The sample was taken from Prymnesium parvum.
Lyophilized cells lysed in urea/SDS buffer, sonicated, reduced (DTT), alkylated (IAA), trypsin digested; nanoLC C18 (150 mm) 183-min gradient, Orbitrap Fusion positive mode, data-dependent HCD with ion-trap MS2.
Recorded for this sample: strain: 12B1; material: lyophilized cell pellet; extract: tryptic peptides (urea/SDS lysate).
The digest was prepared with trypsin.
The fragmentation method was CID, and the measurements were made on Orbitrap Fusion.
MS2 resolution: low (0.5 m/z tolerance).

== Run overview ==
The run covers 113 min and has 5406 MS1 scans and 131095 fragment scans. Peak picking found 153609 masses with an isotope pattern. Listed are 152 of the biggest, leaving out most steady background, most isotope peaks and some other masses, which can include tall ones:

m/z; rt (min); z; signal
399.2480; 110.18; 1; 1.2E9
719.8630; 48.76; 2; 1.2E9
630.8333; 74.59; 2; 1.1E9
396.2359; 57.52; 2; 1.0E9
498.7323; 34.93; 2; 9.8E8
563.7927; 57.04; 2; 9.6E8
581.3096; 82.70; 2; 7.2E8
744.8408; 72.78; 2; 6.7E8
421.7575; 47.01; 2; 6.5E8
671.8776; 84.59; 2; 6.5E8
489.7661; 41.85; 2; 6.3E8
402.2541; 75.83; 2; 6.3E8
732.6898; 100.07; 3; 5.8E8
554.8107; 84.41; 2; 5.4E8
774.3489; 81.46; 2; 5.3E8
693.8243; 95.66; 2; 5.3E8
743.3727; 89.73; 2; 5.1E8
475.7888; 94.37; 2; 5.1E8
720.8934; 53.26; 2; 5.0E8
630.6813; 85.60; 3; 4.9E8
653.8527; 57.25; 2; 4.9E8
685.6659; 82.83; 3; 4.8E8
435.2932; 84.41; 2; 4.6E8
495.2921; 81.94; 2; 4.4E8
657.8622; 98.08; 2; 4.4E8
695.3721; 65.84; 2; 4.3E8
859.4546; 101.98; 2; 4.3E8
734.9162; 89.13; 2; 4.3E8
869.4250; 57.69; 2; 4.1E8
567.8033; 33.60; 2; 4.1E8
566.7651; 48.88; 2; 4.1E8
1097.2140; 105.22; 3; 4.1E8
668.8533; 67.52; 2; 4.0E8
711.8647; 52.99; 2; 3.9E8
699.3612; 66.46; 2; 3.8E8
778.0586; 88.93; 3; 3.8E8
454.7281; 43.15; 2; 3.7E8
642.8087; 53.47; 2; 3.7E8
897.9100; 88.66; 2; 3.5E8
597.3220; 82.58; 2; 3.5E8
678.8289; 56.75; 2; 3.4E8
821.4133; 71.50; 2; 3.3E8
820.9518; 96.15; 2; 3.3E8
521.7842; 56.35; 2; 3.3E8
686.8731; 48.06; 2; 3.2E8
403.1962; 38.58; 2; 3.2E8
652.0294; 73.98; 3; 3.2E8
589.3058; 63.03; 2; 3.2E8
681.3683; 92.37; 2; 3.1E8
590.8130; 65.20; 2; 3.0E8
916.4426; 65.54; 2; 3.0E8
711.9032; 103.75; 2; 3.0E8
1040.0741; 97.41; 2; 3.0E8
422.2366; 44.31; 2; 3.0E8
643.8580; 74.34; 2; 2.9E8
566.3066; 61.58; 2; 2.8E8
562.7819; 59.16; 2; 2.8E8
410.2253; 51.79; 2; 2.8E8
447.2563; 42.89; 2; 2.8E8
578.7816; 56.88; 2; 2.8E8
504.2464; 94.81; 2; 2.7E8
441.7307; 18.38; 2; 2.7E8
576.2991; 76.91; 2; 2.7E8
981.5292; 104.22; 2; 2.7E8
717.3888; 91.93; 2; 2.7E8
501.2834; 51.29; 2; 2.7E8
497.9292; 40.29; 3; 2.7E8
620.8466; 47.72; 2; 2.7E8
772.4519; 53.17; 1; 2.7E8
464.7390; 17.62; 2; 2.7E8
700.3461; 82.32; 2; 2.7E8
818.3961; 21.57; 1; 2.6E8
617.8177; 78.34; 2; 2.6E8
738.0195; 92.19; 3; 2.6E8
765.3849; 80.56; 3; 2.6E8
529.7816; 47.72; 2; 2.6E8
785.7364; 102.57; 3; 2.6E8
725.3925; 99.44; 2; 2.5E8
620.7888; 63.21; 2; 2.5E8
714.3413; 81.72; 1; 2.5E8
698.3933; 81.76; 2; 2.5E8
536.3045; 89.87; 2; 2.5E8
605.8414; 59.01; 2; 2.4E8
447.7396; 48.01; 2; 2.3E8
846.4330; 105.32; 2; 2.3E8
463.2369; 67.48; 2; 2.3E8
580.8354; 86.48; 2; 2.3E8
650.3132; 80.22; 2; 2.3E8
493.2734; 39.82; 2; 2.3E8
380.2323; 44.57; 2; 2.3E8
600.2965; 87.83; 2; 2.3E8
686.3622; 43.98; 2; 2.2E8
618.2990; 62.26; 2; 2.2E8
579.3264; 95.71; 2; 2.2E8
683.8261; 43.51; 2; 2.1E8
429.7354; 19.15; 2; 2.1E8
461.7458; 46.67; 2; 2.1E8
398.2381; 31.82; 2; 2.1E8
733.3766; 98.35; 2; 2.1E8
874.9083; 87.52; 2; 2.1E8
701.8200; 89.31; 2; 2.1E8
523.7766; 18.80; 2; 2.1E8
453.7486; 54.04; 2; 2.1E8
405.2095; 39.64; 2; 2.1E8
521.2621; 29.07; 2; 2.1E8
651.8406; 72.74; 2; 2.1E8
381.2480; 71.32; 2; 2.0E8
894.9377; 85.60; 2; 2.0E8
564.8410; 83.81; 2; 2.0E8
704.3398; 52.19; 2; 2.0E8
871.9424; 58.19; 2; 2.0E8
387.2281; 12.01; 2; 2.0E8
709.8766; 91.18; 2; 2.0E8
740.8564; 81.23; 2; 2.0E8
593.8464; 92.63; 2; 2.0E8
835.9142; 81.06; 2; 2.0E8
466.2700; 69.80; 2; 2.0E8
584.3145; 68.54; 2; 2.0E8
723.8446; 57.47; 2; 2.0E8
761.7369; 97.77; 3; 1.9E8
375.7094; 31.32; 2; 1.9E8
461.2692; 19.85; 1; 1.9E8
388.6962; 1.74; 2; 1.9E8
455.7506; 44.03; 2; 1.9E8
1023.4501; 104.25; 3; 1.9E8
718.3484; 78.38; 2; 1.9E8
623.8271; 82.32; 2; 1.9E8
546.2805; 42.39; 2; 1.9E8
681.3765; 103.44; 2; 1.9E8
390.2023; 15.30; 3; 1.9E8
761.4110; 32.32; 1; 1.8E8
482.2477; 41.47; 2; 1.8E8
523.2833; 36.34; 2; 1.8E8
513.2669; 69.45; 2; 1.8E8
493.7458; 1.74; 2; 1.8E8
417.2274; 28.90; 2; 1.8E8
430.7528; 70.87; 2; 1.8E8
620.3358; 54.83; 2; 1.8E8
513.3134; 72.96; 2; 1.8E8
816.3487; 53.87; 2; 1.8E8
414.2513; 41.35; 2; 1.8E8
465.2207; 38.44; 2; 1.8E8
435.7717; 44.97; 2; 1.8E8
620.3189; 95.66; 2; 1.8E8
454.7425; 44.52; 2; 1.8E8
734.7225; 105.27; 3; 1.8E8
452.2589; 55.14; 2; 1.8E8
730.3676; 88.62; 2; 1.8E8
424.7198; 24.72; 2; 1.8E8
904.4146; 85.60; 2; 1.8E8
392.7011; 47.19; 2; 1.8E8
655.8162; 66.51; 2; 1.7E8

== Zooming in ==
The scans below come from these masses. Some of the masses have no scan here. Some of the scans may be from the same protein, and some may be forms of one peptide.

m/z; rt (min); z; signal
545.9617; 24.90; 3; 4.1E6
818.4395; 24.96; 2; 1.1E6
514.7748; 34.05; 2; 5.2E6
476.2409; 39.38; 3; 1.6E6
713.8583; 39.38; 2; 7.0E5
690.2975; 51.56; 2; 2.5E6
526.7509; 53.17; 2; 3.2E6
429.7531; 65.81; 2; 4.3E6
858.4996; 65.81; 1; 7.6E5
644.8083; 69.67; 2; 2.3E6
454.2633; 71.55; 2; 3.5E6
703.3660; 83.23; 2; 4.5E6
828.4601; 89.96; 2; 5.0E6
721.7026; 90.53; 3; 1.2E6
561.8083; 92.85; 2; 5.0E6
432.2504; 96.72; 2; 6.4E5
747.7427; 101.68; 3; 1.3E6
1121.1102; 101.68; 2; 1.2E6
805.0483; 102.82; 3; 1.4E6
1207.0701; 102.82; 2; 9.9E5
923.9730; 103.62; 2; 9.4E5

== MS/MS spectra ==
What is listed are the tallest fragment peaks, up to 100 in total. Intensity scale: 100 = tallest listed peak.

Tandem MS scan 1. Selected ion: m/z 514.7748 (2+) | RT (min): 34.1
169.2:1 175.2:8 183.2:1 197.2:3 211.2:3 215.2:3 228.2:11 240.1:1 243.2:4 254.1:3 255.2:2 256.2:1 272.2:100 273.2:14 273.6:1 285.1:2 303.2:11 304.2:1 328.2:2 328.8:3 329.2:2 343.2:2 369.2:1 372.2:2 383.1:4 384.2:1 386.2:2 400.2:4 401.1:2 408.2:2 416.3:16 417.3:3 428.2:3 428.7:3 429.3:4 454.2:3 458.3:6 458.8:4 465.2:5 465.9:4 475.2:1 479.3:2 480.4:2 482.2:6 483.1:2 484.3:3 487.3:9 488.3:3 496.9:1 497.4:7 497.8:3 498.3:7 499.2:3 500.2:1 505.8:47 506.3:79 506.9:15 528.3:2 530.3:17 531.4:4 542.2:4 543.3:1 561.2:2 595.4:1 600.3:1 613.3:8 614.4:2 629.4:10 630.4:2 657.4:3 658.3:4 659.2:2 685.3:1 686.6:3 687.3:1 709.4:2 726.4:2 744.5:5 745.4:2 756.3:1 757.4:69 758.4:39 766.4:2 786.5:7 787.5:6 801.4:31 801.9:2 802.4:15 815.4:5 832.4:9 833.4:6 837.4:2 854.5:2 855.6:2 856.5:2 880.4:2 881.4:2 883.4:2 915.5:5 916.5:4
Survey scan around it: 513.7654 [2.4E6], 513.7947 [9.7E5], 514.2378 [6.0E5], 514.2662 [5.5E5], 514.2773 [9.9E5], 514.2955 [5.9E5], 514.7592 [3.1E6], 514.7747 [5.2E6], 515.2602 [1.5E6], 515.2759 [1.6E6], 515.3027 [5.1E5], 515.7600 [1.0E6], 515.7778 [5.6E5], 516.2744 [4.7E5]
Ion assignments:
mz,ion
175.2,y1
211.2,b2-NH3
228.2,b2
303.2,y2
383.1,b4-NH3
384.2,b4-NH3 isotope
400.2,b4
416.3,y3
417.3,y3 isotope
458.3,y8++
482.2,b5-NH3
483.1,b5-NH3 isotope
505.8,p-H2O++
530.3,y4
531.4,y4 isotope
613.3,b6
614.4,b6 isotope
629.4,y5
630.4,y5 isotope
709.4,b7-NH3
744.5,y6
745.4,y6 isotope
801.4,y7
837.4,b8-NH3
854.5,b8
855.6,b8 isotope
915.5,y8
916.5,y8 isotope
Best hit: INGDVNIQR
Chance of being right: 0.99

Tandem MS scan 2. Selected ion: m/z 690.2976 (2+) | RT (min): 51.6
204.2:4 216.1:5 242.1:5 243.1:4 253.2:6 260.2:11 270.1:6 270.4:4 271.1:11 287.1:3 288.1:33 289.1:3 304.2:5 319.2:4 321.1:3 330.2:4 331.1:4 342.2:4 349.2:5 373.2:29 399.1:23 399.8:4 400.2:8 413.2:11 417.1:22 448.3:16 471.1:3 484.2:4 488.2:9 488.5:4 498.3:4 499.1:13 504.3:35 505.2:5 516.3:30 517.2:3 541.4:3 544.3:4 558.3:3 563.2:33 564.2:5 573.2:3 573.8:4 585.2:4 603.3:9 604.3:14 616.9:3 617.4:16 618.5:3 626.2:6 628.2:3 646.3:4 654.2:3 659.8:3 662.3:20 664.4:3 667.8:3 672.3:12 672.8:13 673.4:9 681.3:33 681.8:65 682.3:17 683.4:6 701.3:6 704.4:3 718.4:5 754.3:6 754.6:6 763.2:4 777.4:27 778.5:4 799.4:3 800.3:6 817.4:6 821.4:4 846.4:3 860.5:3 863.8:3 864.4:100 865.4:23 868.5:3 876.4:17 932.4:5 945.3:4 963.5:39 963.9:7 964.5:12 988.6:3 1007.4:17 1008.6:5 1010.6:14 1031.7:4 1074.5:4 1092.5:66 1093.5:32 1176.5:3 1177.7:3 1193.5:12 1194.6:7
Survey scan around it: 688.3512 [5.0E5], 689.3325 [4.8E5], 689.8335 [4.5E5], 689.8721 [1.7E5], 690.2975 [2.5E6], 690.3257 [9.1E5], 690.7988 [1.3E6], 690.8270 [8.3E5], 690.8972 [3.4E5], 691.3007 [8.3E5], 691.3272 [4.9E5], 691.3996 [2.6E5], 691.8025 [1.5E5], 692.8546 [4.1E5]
Ion assignments:
mz,ion
204.2,y2
260.2,a2
270.1,b2-H2O
271.1,b2-NH3
288.1,b2
319.2,y3
399.1,b3-H2O
417.1,b3
448.3,y4
488.2,a4
498.3,b4-H2O
516.3,b4
517.2,b4 isotope
563.2,y5
564.2,y5 isotope
585.2,b5-H2O
603.3,b5
662.3,y6
681.3,p-H2O++
718.4,b6
777.4,y7
778.5,y7 isotope
799.4,b7-H2O
817.4,b7
846.4,y8-H2O
864.4,y8
865.4,y8 isotope
932.4,b8
945.3,y9-H2O
963.5,y9
1074.5,y10-H2O
1092.5,y10
1093.5,y10 isotope
1193.5,y11
1194.6,y11 isotope
Best hit: WTEVSDVDEDGK
Chance of being right: 0.99

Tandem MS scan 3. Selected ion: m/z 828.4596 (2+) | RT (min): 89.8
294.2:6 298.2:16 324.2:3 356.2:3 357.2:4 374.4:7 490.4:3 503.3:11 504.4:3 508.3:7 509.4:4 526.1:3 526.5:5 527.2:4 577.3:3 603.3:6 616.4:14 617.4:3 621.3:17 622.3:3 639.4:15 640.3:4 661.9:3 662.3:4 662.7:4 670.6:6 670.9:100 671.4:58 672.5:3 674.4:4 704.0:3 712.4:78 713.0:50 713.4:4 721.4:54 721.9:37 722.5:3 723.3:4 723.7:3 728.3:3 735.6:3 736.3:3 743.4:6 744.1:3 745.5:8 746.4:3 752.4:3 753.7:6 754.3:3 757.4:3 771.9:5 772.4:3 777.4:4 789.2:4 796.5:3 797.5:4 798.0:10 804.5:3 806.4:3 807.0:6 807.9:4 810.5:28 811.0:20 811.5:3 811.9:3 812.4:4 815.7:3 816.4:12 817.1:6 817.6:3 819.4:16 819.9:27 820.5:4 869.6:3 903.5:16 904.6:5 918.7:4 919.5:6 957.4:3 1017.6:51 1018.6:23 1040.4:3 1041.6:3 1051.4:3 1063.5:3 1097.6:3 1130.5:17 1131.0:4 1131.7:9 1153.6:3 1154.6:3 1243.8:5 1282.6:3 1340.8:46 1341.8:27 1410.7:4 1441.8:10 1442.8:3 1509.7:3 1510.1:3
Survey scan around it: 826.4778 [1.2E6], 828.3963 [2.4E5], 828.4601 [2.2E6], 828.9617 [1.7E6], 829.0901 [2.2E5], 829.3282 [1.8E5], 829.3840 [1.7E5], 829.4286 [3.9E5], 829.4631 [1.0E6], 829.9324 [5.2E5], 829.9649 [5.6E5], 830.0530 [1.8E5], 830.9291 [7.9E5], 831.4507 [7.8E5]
Ion assignments:
mz,ion
298.2,b3-H2O
374.4,y3
503.3,y4
504.4,y4 isotope
508.3,b5-H2O
616.4,y5
617.4,y5 isotope
621.3,b6-H2O
639.4,b6
640.3,b6 isotope
670.9,y12++
712.4,y13-H2O++
721.4,y13++
735.6,b7-H2O
745.5,y6
746.4,y6 isotope
771.9,y14++
816.4,y7
819.4,p-H2O++
903.5,y8
904.6,y8 isotope
1017.6,y9
1018.6,y9 isotope
1130.5,y10
1153.6,b11
1243.8,y11
1340.8,y12
1341.8,y12 isotope
1410.7,b13
1441.8,y13
1442.8,y13 isotope
Best hit: ITTPLLNSAELEQVK
Chance of being right: 0.99

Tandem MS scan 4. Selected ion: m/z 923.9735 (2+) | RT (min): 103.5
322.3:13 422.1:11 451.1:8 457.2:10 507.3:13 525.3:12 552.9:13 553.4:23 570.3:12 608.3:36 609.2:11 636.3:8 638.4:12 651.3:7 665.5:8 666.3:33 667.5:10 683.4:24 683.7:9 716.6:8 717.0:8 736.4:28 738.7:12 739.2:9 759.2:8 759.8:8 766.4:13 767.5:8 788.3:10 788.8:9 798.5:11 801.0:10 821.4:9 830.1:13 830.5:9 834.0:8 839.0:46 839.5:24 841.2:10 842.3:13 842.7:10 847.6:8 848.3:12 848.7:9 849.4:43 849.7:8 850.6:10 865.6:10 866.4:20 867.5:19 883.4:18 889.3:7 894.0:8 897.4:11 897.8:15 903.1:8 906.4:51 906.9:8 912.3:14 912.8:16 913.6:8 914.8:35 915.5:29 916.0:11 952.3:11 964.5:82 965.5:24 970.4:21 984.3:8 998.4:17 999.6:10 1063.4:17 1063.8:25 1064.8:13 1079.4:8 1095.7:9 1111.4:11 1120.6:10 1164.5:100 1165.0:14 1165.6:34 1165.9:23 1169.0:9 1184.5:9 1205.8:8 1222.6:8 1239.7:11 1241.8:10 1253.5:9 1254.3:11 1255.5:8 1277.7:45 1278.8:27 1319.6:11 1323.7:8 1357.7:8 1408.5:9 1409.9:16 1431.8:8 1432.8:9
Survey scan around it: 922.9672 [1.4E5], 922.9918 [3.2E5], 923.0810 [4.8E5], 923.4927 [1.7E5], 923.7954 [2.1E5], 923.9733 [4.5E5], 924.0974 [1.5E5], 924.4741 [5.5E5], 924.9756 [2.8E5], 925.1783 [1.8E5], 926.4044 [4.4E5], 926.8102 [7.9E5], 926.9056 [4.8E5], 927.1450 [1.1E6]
Ion assignments:
mz,ion
322.3,y2
422.1,b5-NH3
507.3,y4
553.4,b6-NH3
570.3,b6
608.3,y5
609.2,y5 isotope
665.5,b7-H2O
666.3,b7-NH3
667.5,b7-NH3 isotope
683.4,b7
736.4,y6
766.4,b8-H2O
839.0,y15++
849.4,y7
866.4,b9-NH3
883.4,b9
914.8,p-H2O++
964.5,y8
965.5,y8 isotope
998.4,b10
999.6,b10 isotope
1063.4,y9
1111.4,b11
1164.5,y10
1222.6,b12-NH3
1239.7,b12
1277.7,y11
1278.8,y11 isotope
1323.7,b13-NH3
Best hit: LGPGNMITVDLQTGQFR
Chance of being right: 0.99

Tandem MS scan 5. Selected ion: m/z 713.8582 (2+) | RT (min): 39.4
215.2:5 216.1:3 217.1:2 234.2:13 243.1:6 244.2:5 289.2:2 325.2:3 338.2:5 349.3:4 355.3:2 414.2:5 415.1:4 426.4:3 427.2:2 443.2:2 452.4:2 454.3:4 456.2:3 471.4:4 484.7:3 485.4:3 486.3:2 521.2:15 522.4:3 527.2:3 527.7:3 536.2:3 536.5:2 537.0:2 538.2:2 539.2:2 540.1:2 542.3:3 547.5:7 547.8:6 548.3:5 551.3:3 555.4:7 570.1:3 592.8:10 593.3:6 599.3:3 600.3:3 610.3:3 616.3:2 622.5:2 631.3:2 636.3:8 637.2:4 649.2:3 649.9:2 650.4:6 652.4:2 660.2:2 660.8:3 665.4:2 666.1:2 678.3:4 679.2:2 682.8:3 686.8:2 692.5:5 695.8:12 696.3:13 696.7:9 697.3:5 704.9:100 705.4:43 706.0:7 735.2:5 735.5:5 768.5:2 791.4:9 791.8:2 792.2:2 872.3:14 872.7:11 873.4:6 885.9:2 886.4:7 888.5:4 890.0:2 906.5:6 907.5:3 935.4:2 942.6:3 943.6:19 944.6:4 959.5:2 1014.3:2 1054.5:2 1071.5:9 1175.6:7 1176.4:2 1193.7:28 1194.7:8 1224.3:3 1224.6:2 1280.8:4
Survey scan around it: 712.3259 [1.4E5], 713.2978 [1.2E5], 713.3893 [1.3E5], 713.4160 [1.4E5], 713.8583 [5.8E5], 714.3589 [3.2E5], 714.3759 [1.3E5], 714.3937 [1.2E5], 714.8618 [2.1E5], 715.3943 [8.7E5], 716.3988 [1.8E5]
Ion assignments:
mz,ion
215.2,a2
234.2,y2
243.1,b2
338.2,b3-H2O
349.3,y3
456.2,a4
521.2,y5
522.4,y5 isotope
555.4,b5
592.8,y11++
636.3,y6
637.2,y6 isotope
692.5,b6
704.9,p-H2O++
735.5,y7
791.4,b7
872.3,y8
888.5,b8-H2O
906.5,b8
907.5,b8 isotope
943.6,y9
944.6,y9 isotope
959.5,b9-H2O
1054.5,y10-NH3
1071.5,y10
1175.6,b11-H2O
1193.7,b11
1194.7,b11 isotope
Best hit: ELIQAHVDATDSK
Chance of being right: 0.99

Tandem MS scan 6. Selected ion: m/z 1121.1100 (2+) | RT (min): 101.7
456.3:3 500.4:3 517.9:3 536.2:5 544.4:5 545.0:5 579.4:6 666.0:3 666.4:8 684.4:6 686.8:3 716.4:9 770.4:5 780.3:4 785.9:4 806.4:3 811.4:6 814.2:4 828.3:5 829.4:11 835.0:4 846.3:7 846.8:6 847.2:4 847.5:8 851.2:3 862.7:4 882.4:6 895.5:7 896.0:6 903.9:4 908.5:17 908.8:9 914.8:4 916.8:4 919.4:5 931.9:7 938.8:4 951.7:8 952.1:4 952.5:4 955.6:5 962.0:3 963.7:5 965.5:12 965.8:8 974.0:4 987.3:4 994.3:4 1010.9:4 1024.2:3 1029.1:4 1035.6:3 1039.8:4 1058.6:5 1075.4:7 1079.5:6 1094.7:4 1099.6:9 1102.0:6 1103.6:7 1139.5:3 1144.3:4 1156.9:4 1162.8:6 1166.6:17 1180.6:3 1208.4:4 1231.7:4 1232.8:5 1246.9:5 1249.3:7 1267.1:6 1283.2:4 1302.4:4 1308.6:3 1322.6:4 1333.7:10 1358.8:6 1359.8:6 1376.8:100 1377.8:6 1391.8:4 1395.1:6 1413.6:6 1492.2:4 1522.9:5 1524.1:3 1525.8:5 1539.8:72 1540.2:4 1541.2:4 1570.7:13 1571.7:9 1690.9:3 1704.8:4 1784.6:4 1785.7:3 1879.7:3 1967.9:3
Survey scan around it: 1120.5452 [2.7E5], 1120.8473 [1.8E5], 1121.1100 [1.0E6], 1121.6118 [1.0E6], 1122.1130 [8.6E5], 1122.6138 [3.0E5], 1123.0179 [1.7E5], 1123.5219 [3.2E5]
Ion assignments:
mz,ion
544.4,y5
684.4,b7-H2O
811.4,y8
847.5,b8-H2O
908.5,y9
965.5,y10
1079.5,y11
1162.8,b11
1166.6,y12
1333.7,b13
1358.8,y14-H2O
1376.8,y14
1377.8,y14 isotope
1522.9,y15-NH3
1539.8,y15
Best hit: SVTISTIYPISNGPPGLQAAVR
Chance of being right: 0.90

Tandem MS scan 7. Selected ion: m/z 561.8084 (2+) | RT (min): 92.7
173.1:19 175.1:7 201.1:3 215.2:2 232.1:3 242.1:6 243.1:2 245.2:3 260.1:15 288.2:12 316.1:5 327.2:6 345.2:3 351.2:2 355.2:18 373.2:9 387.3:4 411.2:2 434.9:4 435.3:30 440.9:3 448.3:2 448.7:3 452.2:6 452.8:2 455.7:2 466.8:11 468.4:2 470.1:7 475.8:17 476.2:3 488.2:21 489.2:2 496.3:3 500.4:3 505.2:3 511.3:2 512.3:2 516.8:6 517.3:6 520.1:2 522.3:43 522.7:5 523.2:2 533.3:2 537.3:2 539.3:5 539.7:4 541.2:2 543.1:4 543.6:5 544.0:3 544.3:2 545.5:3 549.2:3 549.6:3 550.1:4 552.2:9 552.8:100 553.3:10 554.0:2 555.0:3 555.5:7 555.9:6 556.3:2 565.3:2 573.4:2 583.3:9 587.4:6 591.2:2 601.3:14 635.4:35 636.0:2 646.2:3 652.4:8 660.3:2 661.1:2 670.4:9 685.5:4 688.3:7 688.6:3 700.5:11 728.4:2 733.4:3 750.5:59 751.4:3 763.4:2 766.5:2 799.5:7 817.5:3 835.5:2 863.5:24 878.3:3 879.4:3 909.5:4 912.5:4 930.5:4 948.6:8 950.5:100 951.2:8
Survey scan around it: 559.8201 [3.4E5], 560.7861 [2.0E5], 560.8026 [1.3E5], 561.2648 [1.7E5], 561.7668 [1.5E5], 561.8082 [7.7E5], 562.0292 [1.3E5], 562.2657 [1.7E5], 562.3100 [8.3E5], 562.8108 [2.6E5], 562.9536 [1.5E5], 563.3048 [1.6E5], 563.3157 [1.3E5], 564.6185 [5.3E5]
Ion assignments:
mz,ion
173.1,b2
175.1,y1
232.1,a3
242.1,b3-H2O
260.1,b3
288.2,y2
345.2,a4
355.2,b4-H2O
373.2,b4
435.3,y3
466.8,y8-H2O++
475.8,y8++
488.2,b5
489.2,b5 isotope
522.3,y4
552.8,p-H2O++
583.3,b6-H2O
601.3,b6
635.4,y5
670.4,b7-H2O
733.4,y6-NH3
750.5,y6
751.4,y6 isotope
817.5,b8-H2O
835.5,b8
863.5,y7
930.5,b9-H2O
948.6,b9
950.5,y8
Best hit: TASLDLSFIR
Chance of being right: 0.99

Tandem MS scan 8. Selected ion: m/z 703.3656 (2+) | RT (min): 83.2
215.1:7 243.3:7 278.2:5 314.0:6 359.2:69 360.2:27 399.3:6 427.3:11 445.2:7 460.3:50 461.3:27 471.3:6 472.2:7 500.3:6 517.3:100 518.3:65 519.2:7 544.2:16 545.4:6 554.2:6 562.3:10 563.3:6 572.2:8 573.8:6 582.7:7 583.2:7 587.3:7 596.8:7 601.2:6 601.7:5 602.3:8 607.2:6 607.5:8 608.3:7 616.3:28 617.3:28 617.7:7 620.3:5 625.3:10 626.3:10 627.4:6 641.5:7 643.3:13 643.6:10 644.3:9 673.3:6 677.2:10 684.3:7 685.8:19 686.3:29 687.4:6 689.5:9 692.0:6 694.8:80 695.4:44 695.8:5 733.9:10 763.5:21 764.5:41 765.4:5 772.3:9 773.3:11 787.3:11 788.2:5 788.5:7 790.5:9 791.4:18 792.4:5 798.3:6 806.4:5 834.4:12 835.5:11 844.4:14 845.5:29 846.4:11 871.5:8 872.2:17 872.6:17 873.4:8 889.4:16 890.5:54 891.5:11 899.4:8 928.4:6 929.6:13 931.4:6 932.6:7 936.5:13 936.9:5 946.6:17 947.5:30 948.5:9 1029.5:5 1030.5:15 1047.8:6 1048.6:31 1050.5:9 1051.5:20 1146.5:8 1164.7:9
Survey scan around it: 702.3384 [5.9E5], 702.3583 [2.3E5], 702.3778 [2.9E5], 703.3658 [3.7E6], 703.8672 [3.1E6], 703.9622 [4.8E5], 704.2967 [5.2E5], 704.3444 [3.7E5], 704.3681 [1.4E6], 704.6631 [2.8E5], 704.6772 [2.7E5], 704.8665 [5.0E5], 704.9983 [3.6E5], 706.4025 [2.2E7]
Ion assignments:
mz,ion
215.1,a2
243.3,b2
359.2,y3
460.3,y4
471.3,b4
500.3,y5-NH3
517.3,y5
544.2,a5
572.2,b5
616.3,y6
625.3,b6-H2O
643.3,b6
694.8,p-H2O++
763.5,y7
772.3,b7-H2O
790.5,b7
834.4,y8
871.5,b8-H2O
889.4,b8
928.4,b9-H2O
946.6,b9
1029.5,b10-H2O
1050.5,y10
1146.5,y11-NH3
Best hit: ELIDTAFVGTPSR
Chance of being right: 0.99

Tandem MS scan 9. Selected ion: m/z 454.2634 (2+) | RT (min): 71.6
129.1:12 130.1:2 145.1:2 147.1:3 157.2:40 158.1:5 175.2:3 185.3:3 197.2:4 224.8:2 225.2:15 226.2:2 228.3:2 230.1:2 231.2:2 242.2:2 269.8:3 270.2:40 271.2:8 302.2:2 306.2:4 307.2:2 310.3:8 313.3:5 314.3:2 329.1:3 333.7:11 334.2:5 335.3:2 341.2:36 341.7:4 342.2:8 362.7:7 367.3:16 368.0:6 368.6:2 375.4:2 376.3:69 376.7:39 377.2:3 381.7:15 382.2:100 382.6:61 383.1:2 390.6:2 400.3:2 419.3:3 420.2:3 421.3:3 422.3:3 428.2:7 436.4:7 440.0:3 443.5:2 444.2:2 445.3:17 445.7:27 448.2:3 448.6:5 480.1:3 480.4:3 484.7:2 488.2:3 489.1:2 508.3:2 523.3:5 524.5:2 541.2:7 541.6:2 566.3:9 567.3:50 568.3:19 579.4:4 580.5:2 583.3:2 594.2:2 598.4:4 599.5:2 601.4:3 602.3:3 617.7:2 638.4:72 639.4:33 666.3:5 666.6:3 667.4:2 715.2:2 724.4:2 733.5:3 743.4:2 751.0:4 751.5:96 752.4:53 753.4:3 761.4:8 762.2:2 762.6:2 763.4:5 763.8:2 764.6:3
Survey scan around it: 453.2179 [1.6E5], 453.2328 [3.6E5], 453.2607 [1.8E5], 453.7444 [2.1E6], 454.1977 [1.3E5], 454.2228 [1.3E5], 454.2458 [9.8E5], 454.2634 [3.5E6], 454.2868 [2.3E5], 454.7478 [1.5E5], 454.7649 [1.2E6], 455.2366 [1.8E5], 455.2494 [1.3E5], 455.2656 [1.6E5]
Ion assignments:
mz,ion
129.1,a2 or y1-H2O
147.1,y1
157.2,b2
242.2,a3
270.2,b3
310.3,y2
341.2,b4
367.3,y3
376.3,y7++
445.3,p-H2O++
523.3,b6-H2O
567.3,y5
568.3,y5 isotope
598.4,b7
599.5,b7 isotope
638.4,y6
639.4,y6 isotope
751.5,y7
752.4,y7 isotope
761.4,b8
Best hit: GVLASLGYK
Chance of being right: 0.99

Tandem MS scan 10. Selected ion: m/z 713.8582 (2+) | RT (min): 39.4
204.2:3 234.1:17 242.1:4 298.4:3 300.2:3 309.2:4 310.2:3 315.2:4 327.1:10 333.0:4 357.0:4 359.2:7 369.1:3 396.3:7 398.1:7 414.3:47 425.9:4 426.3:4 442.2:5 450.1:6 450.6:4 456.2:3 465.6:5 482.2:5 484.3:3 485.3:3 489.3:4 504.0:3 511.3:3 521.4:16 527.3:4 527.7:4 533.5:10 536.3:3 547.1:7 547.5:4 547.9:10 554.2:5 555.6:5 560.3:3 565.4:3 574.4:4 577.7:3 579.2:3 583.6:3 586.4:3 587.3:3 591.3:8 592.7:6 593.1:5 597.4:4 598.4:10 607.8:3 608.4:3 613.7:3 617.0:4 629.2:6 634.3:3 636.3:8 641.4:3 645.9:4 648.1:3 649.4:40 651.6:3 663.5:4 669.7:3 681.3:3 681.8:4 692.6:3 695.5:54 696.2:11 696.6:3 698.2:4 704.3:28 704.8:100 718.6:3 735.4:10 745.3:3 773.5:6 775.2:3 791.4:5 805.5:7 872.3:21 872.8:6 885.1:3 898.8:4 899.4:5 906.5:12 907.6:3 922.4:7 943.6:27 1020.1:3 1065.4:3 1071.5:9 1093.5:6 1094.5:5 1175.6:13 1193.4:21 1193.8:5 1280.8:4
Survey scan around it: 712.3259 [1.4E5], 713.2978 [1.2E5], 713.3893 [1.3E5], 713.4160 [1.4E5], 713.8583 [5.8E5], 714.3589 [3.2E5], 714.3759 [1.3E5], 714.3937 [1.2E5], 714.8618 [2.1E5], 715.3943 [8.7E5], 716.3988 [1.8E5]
The same precursor as scan 5 and at about the same time. The peaks in common include that scan's b11, y2, y5, y6, y7, y8, y9 and y10.
Ion assignments:
mz,ion
234.1,y2
450.1,y4
456.2,a4
484.3,b4
521.4,y5
636.3,y6
649.4,y12++
704.8,p-H2O++
735.4,y7
791.4,b7
872.3,y8
906.5,b8
907.6,b8 isotope
943.6,y9
1071.5,y10
1175.6,b11-H2O
1193.4,b11
Best hit: ELIQAHVDATDSK
Chance of being right: 0.99

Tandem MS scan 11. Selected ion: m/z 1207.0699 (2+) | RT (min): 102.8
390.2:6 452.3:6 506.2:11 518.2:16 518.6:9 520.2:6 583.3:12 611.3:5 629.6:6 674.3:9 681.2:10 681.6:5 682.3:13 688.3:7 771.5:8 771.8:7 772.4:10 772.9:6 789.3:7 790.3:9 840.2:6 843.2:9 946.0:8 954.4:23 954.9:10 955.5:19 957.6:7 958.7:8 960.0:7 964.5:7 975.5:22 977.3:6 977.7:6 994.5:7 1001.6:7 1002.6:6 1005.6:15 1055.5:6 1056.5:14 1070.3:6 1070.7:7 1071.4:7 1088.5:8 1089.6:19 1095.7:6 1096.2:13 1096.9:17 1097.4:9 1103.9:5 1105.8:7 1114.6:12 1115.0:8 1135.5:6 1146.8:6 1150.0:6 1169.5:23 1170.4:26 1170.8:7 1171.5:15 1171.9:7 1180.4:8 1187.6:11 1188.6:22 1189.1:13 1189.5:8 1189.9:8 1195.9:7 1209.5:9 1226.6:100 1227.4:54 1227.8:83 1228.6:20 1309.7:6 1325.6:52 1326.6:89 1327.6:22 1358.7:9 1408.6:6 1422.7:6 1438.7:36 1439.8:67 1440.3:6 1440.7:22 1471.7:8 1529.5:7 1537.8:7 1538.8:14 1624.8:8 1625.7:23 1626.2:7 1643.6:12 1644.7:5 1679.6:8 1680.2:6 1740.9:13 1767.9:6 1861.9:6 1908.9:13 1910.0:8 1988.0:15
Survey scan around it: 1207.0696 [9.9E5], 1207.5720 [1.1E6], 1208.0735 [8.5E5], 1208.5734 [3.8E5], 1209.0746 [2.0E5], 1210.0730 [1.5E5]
Ion assignments:
mz,ion
390.2,y4
506.2,b5
518.2,y6
674.3,b7
681.2,y7
771.5,b8-H2O
789.3,b8
954.4,y9
954.9,y19++
957.6,b10-H2O
975.5,b10
1055.5,y10
1088.5,b11
1169.5,y11
1187.6,b12
1209.5,y12-NH3
1226.6,y12
1227.4,y12 isotope
1325.6,y13
1358.7,b14
1438.7,y14
1537.8,y15
1624.8,y16
Best hit: SVGFDPADSVIVGNTC[Carbamidomethyl]LYGATGGR
Chance of being right: 0.99

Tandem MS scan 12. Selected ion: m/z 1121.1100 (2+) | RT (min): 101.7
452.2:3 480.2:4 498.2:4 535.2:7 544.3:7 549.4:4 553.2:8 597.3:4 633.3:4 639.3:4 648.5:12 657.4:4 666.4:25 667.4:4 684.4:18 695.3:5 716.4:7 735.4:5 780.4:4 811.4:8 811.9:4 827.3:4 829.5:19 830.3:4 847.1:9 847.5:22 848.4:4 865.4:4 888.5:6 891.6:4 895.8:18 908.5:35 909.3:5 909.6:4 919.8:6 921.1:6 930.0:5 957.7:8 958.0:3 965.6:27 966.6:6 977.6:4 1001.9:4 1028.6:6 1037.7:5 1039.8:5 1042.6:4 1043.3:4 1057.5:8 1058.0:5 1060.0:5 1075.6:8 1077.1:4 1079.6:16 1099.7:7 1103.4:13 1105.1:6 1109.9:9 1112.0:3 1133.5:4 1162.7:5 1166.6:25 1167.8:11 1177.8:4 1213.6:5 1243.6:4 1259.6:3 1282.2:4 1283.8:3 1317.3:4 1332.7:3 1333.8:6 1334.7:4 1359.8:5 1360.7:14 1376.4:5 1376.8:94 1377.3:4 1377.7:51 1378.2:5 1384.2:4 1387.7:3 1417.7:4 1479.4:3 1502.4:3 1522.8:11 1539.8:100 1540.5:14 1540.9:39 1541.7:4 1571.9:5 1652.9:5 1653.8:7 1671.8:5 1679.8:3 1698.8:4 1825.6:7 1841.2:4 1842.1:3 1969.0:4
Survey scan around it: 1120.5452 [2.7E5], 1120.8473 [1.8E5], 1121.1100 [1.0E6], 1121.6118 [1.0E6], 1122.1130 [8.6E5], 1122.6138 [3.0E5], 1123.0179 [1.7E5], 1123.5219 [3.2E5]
The same precursor as scan 6 and at about the same time. Recurring here: scan 6's y5, y8, y9, y10, y11, y12, y14 and y15.
Ion assignments:
mz,ion
544.3,y5
657.4,y6
684.4,b7-H2O
811.4,y8
847.5,b8-H2O
848.4,b8-H2O isotope
865.4,b8
908.5,y9
921.1,y18++
965.6,y10
966.6,y10 isotope
977.6,y19++
1057.5,b10-H2O
1075.6,b10
1079.6,y11
1162.7,b11
1166.6,y12
1167.8,y12 isotope
1259.6,b12-NH3
1333.8,b13
1334.7,b13 isotope
1359.8,y14-NH3
1376.8,y14
1522.8,y15-NH3
1539.8,y15
1652.9,y16
Best hit: SVTISTIYPISNGPPGLQAAVR
Chance of being right: 0.99

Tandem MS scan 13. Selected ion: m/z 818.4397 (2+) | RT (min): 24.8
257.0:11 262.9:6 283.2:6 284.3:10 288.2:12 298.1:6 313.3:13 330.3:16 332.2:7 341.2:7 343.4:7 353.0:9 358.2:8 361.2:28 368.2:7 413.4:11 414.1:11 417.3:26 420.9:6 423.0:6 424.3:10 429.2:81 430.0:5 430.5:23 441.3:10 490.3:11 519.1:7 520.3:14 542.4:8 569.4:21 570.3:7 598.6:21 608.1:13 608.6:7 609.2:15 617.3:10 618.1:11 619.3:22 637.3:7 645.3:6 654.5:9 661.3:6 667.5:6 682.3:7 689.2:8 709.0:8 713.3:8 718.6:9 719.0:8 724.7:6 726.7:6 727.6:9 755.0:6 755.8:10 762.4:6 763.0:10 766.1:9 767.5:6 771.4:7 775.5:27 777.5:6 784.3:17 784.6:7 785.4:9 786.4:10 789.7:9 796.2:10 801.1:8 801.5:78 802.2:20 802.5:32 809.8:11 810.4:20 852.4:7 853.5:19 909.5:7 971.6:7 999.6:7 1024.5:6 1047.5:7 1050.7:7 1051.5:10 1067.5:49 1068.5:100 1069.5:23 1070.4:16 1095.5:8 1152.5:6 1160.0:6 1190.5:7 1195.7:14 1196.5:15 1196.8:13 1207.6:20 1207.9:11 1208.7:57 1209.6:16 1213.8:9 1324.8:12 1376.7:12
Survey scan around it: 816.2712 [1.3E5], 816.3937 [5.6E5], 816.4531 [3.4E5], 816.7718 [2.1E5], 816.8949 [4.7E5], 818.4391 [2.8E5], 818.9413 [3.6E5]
Ion assignments:
mz,ion
332.2,y3
424.3,b5-NH3
429.2,y4
430.0,y4 isotope
441.3,b5
542.4,y5
569.4,b6
570.3,b6 isotope
784.3,y8
852.4,b9
909.5,b10
1067.5,y11
1190.5,b13-NH3
1195.7,y12
1207.6,b13
Best hit: IAQGAKPGEGGQLPANK
Chance of being right: 0.99

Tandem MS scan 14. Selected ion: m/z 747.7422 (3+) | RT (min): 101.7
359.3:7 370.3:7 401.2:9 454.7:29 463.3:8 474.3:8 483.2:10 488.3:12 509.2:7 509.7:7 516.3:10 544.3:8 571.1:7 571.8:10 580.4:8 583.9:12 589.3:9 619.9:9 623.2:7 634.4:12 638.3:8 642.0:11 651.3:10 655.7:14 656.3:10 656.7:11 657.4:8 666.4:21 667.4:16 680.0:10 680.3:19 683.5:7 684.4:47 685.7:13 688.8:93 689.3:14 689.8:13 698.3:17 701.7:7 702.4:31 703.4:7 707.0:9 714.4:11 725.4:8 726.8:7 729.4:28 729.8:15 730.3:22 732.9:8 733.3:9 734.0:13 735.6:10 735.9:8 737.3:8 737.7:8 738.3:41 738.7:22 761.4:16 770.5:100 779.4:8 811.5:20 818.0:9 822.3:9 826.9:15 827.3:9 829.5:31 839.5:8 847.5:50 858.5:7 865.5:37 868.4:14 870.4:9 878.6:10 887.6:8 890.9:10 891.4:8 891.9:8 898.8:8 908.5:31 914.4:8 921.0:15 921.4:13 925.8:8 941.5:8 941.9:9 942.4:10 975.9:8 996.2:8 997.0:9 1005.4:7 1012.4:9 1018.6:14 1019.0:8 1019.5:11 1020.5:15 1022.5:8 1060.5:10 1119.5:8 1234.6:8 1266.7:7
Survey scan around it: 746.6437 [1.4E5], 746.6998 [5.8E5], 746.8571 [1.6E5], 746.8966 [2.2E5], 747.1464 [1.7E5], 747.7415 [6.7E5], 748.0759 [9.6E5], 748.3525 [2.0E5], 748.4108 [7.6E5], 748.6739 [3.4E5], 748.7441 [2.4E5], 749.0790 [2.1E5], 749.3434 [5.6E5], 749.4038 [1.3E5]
The same neutral mass as scan 6, in a different charge state and at about the same time. The peaks in common include scan 6's y5, y8 and y9.
Ion assignments:
mz,ion
401.2,b4
488.3,b5
544.3,y5
583.9,y12++
589.3,b6
684.4,b7-H2O
688.8,y14++
702.4,b7
703.4,b7 isotope
714.4,y7
770.5,y15++
811.5,y8
826.9,y16++
847.5,b8-H2O
865.5,b8
908.5,y9
921.0,y18++
Best hit: SVTISTIYPISNGPPGLQAAVR
Chance of being right: 0.99

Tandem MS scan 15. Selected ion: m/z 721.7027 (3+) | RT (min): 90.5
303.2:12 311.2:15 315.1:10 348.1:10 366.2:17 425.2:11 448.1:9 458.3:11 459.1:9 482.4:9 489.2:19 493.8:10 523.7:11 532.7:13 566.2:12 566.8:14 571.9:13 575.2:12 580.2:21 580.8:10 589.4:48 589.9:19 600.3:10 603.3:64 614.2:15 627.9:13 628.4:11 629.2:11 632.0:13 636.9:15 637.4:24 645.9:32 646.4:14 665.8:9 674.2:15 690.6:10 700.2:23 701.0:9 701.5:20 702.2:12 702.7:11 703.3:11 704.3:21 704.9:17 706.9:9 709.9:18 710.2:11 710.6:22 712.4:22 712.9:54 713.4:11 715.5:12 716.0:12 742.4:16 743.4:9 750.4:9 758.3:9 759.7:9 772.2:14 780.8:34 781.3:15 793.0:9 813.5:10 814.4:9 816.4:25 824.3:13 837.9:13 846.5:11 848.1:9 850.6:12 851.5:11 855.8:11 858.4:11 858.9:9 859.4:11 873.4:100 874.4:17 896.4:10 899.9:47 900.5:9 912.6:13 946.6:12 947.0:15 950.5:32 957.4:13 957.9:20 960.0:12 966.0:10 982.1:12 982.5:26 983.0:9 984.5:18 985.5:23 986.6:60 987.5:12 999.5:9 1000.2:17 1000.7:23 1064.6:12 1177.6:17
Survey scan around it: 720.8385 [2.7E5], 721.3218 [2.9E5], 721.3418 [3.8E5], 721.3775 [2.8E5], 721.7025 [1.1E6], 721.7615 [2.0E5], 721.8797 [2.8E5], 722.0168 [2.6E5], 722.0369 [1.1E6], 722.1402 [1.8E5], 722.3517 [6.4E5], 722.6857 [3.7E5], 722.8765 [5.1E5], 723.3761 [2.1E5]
Ion assignments:
mz,ion
303.2,y2
425.2,b8++
482.4,b9++
489.2,y3
532.7,b10++
589.4,b11++
603.3,y4
645.9,b12++
780.8,b15++
816.4,y6
873.4,y7
874.4,y7 isotope
986.6,y8
987.5,y8 isotope
1064.6,b10
1177.6,b11
Best hit: NLAHNGEINTLIGNVNWQR
Chance of being right: 0.99

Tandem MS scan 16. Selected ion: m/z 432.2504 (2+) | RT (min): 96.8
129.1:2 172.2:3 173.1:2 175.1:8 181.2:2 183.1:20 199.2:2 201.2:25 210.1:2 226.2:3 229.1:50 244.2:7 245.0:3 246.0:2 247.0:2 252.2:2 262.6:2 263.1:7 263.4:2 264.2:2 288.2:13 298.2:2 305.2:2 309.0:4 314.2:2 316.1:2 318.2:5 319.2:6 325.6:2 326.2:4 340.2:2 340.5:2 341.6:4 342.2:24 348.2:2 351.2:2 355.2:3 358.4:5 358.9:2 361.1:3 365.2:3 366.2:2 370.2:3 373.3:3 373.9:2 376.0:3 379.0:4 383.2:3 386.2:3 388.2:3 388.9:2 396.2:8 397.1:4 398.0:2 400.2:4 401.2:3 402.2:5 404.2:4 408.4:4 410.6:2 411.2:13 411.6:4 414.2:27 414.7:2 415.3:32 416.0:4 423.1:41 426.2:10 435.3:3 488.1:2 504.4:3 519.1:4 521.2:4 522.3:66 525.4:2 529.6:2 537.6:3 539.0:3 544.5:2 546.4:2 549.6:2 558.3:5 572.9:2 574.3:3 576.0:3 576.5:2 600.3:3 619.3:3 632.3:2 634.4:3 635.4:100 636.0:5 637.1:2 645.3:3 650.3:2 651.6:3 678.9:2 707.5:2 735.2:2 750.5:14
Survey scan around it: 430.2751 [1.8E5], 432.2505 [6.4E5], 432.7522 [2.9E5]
Relative to scan 7, this peptide measures about 259.12 Da lighter. Recurring here: that scan's y1, y2, y3, y4, y5 and y6. Shifted by that mass: that scan's b5 to 229.1 (b2 here), b6 to 342.2 (b3 here).
Ion assignments:
mz,ion
175.1,y1
201.2,a2
229.1,b2
288.2,y2
342.2,b3
411.2,b4-H2O
423.1,p-H2O++
435.3,y3
522.3,y4
558.3,b5-H2O
635.4,y5
750.5,y6
Best hit: LDLSFIR
Chance of being right: 0.95

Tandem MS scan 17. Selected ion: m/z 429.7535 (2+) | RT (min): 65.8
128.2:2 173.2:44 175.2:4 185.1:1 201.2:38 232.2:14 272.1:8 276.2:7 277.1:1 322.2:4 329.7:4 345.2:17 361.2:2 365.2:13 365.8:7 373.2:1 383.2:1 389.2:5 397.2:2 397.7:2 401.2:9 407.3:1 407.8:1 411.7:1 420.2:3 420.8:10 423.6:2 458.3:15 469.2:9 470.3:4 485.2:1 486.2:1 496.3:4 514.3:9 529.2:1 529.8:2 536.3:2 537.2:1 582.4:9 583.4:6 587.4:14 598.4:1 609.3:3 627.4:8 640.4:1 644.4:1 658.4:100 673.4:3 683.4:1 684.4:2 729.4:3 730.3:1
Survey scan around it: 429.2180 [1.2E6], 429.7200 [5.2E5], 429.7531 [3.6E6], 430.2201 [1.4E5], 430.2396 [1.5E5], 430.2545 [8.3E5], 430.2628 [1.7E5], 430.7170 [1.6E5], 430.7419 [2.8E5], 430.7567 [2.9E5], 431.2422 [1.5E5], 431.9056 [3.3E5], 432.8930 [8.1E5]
Ion assignments:
mz,ion
173.2,a2
175.2,y1
201.2,b2
232.2,y2
272.1,b3
329.7,y6++
345.2,y3
401.2,b4
420.8,p-H2O++
458.3,y4
496.3,b5-H2O
514.3,b5
587.4,y5
609.3,b6-H2O
627.4,b6
658.4,y6
684.4,b7
Best hit: SIAEIIGR
Chance of being right: 0.99

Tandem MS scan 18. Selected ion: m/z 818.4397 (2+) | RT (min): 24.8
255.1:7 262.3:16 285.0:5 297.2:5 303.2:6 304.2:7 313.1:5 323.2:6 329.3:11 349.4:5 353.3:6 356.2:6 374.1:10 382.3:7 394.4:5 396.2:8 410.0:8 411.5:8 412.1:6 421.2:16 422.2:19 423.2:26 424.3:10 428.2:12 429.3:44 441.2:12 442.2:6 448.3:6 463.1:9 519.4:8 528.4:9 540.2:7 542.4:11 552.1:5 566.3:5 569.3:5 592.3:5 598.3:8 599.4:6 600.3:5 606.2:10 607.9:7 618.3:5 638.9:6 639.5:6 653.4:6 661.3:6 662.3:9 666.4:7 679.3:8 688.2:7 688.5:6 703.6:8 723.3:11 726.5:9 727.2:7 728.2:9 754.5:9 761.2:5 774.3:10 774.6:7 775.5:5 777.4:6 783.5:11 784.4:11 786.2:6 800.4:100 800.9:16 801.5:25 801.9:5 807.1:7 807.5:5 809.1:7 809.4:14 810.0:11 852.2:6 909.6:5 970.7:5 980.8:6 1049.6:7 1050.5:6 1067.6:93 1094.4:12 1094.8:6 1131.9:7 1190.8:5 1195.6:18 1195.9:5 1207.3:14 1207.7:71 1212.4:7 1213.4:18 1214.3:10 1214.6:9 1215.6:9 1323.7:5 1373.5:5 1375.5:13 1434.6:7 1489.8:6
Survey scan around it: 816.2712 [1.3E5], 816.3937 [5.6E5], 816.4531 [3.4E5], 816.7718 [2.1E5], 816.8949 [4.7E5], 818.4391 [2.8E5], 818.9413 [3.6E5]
The same precursor as scan 13 and at about the same time. Shared peaks include that scan's b6, b10, b13, y4, y5, y8, y11 and y12.
Ion assignments:
mz,ion
313.1,b3
412.1,y4-NH3
423.2,b5-H2O
429.3,y4
441.2,b5
542.4,y5
569.3,b6
598.3,y12++
662.3,y14++
666.4,b7
723.3,b8
726.5,y15++
727.2,y7
784.4,y8
809.4,p-H2O++
909.6,b10
1049.6,y11-H2O
1067.6,y11
1094.4,b12
1195.6,y12
1207.7,b13
1323.7,y14
1375.5,b15
1489.8,b16
Best hit: IAQGAKPGEGGQLPANK
Chance of being right: 0.99

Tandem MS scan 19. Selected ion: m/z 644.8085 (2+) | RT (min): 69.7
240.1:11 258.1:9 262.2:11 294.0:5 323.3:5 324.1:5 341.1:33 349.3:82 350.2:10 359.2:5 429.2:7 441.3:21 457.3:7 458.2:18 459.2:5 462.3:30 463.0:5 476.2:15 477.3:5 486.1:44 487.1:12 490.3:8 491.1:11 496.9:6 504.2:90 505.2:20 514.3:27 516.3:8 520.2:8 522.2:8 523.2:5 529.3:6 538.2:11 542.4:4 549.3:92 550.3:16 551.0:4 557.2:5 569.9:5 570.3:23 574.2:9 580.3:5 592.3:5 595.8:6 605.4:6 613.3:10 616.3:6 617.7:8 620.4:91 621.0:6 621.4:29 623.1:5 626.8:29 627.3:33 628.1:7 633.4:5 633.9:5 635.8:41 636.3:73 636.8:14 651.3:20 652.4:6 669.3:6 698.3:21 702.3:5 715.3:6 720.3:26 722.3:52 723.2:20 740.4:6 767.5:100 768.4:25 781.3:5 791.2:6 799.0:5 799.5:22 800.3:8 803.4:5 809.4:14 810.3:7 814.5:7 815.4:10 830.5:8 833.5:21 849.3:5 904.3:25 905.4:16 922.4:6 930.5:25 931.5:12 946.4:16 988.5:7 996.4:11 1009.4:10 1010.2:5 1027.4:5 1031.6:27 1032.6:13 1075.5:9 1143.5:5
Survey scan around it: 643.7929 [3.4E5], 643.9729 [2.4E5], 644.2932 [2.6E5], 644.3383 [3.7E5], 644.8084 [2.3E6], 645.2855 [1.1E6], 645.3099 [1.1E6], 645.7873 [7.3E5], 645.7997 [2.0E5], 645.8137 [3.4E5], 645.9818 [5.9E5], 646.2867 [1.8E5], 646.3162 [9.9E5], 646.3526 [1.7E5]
Ion assignments:
mz,ion
240.1,b2-H2O
258.1,b2
262.2,y2
341.1,b3-H2O
349.3,y3
350.2,y3 isotope
359.2,b3
462.3,y4
504.2,b4-H2O
516.3,y9++
522.2,b4
549.3,y5
550.3,y5 isotope
580.3,y10++
620.4,y6
635.8,p-H2O++
651.3,b5-H2O
669.3,b5
722.3,b6-H2O
723.2,b6-H2O isotope
740.4,b6
767.5,y7
768.4,y7 isotope
809.4,b7-H2O
810.3,b7-H2O isotope
922.4,b8-H2O
930.5,y8
931.5,y8 isotope
1009.4,b9-H2O
1031.6,y9
1032.6,y9 isotope
Best hit: EQTYFASLSSR
Chance of being right: 0.99

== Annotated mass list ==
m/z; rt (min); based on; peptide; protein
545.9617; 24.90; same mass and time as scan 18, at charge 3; IAQGAKPGEGGQLPANK; glutamate synthase (ferredoxin) (A0AB34JWX6)
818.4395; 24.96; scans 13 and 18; IAQGAKPGEGGQLPANK; glutamate synthase (ferredoxin) (A0AB34JWX6)
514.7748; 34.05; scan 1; INGDVNIQR; glutamate synthase (ferredoxin) (A0AB34JWX6)
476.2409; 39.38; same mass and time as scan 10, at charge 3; ELIQAHVDATDSK; glutamate synthase (ferredoxin) (A0AB34JWX6)
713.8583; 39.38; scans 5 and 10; ELIQAHVDATDSK; glutamate synthase (ferredoxin) (A0AB34JWX6)
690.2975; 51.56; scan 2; WTEVSDVDEDGK; glutamate synthase (ferredoxin) (A0AB34JWX6)
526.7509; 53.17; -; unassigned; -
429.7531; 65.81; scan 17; SIAEIIGR; glutamate synthase (ferredoxin) (A0AB34JWX6)
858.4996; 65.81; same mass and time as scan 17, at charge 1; SIAEIIGR; glutamate synthase (ferredoxin) (A0AB34JWX6)
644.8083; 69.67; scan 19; EQTYFASLSSR; glutamate synthase (ferredoxin) (A0AB34JWX6)
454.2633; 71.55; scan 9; GVLASLGYK; glutamate synthase (ferredoxin) (A0AB34JWX6)
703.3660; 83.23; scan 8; ELIDTAFVGTPSR; glutamate synthase (ferredoxin) (A0AB34JWX6)
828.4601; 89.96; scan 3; ITTPLLNSAELEQVK; glutamate synthase (ferredoxin) (A0AB34JWX6)
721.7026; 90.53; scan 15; NLAHNGEINTLIGNVNWQR; glutamate synthase (ferredoxin) (A0AB34JWX6)
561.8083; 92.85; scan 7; TASLDLSFIR; glutamate synthase (ferredoxin) (A0AB34JWX6)
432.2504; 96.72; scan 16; LDLSFIR; glutamate synthase (ferredoxin) (A0AB34JWX6)
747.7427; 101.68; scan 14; SVTISTIYPISNGPPGLQAAVR; glutamate synthase (ferredoxin) (A0AB34JWX6)
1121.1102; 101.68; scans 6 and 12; SVTISTIYPISNGPPGLQAAVR; glutamate synthase (ferredoxin) (A0AB34JWX6)
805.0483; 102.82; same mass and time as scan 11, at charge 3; SVGFDPADSVIVGNTC[Carbamidomethyl]LYGATGGR; glutamate synthase (ferredoxin) (A0AB34JWX6)
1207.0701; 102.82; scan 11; SVGFDPADSVIVGNTC[Carbamidomethyl]LYGATGGR; glutamate synthase (ferredoxin) (A0AB34JWX6)
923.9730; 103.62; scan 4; LGPGNMITVDLQTGQFR; glutamate synthase (ferredoxin) (A0AB34JWX6)

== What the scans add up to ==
- Scans 1, 2, 3, 4, 5, 6, 7, 8, 9, 10, 11, 12, 13, 14, 15, 16, 17, 18 and 19: 15 peptides of glutamate synthase (ferredoxin) (AB1Y20_015122, A0AB34JWX6). These scans cover residues 237-247, 299-317, 450-466, 608-622, 627-648, 806-818, 973-984, 1029-1045, 1245-1261, 1275-1284, 1418-1441, 1513-1521 and 1532-1544 of its 1612 residues.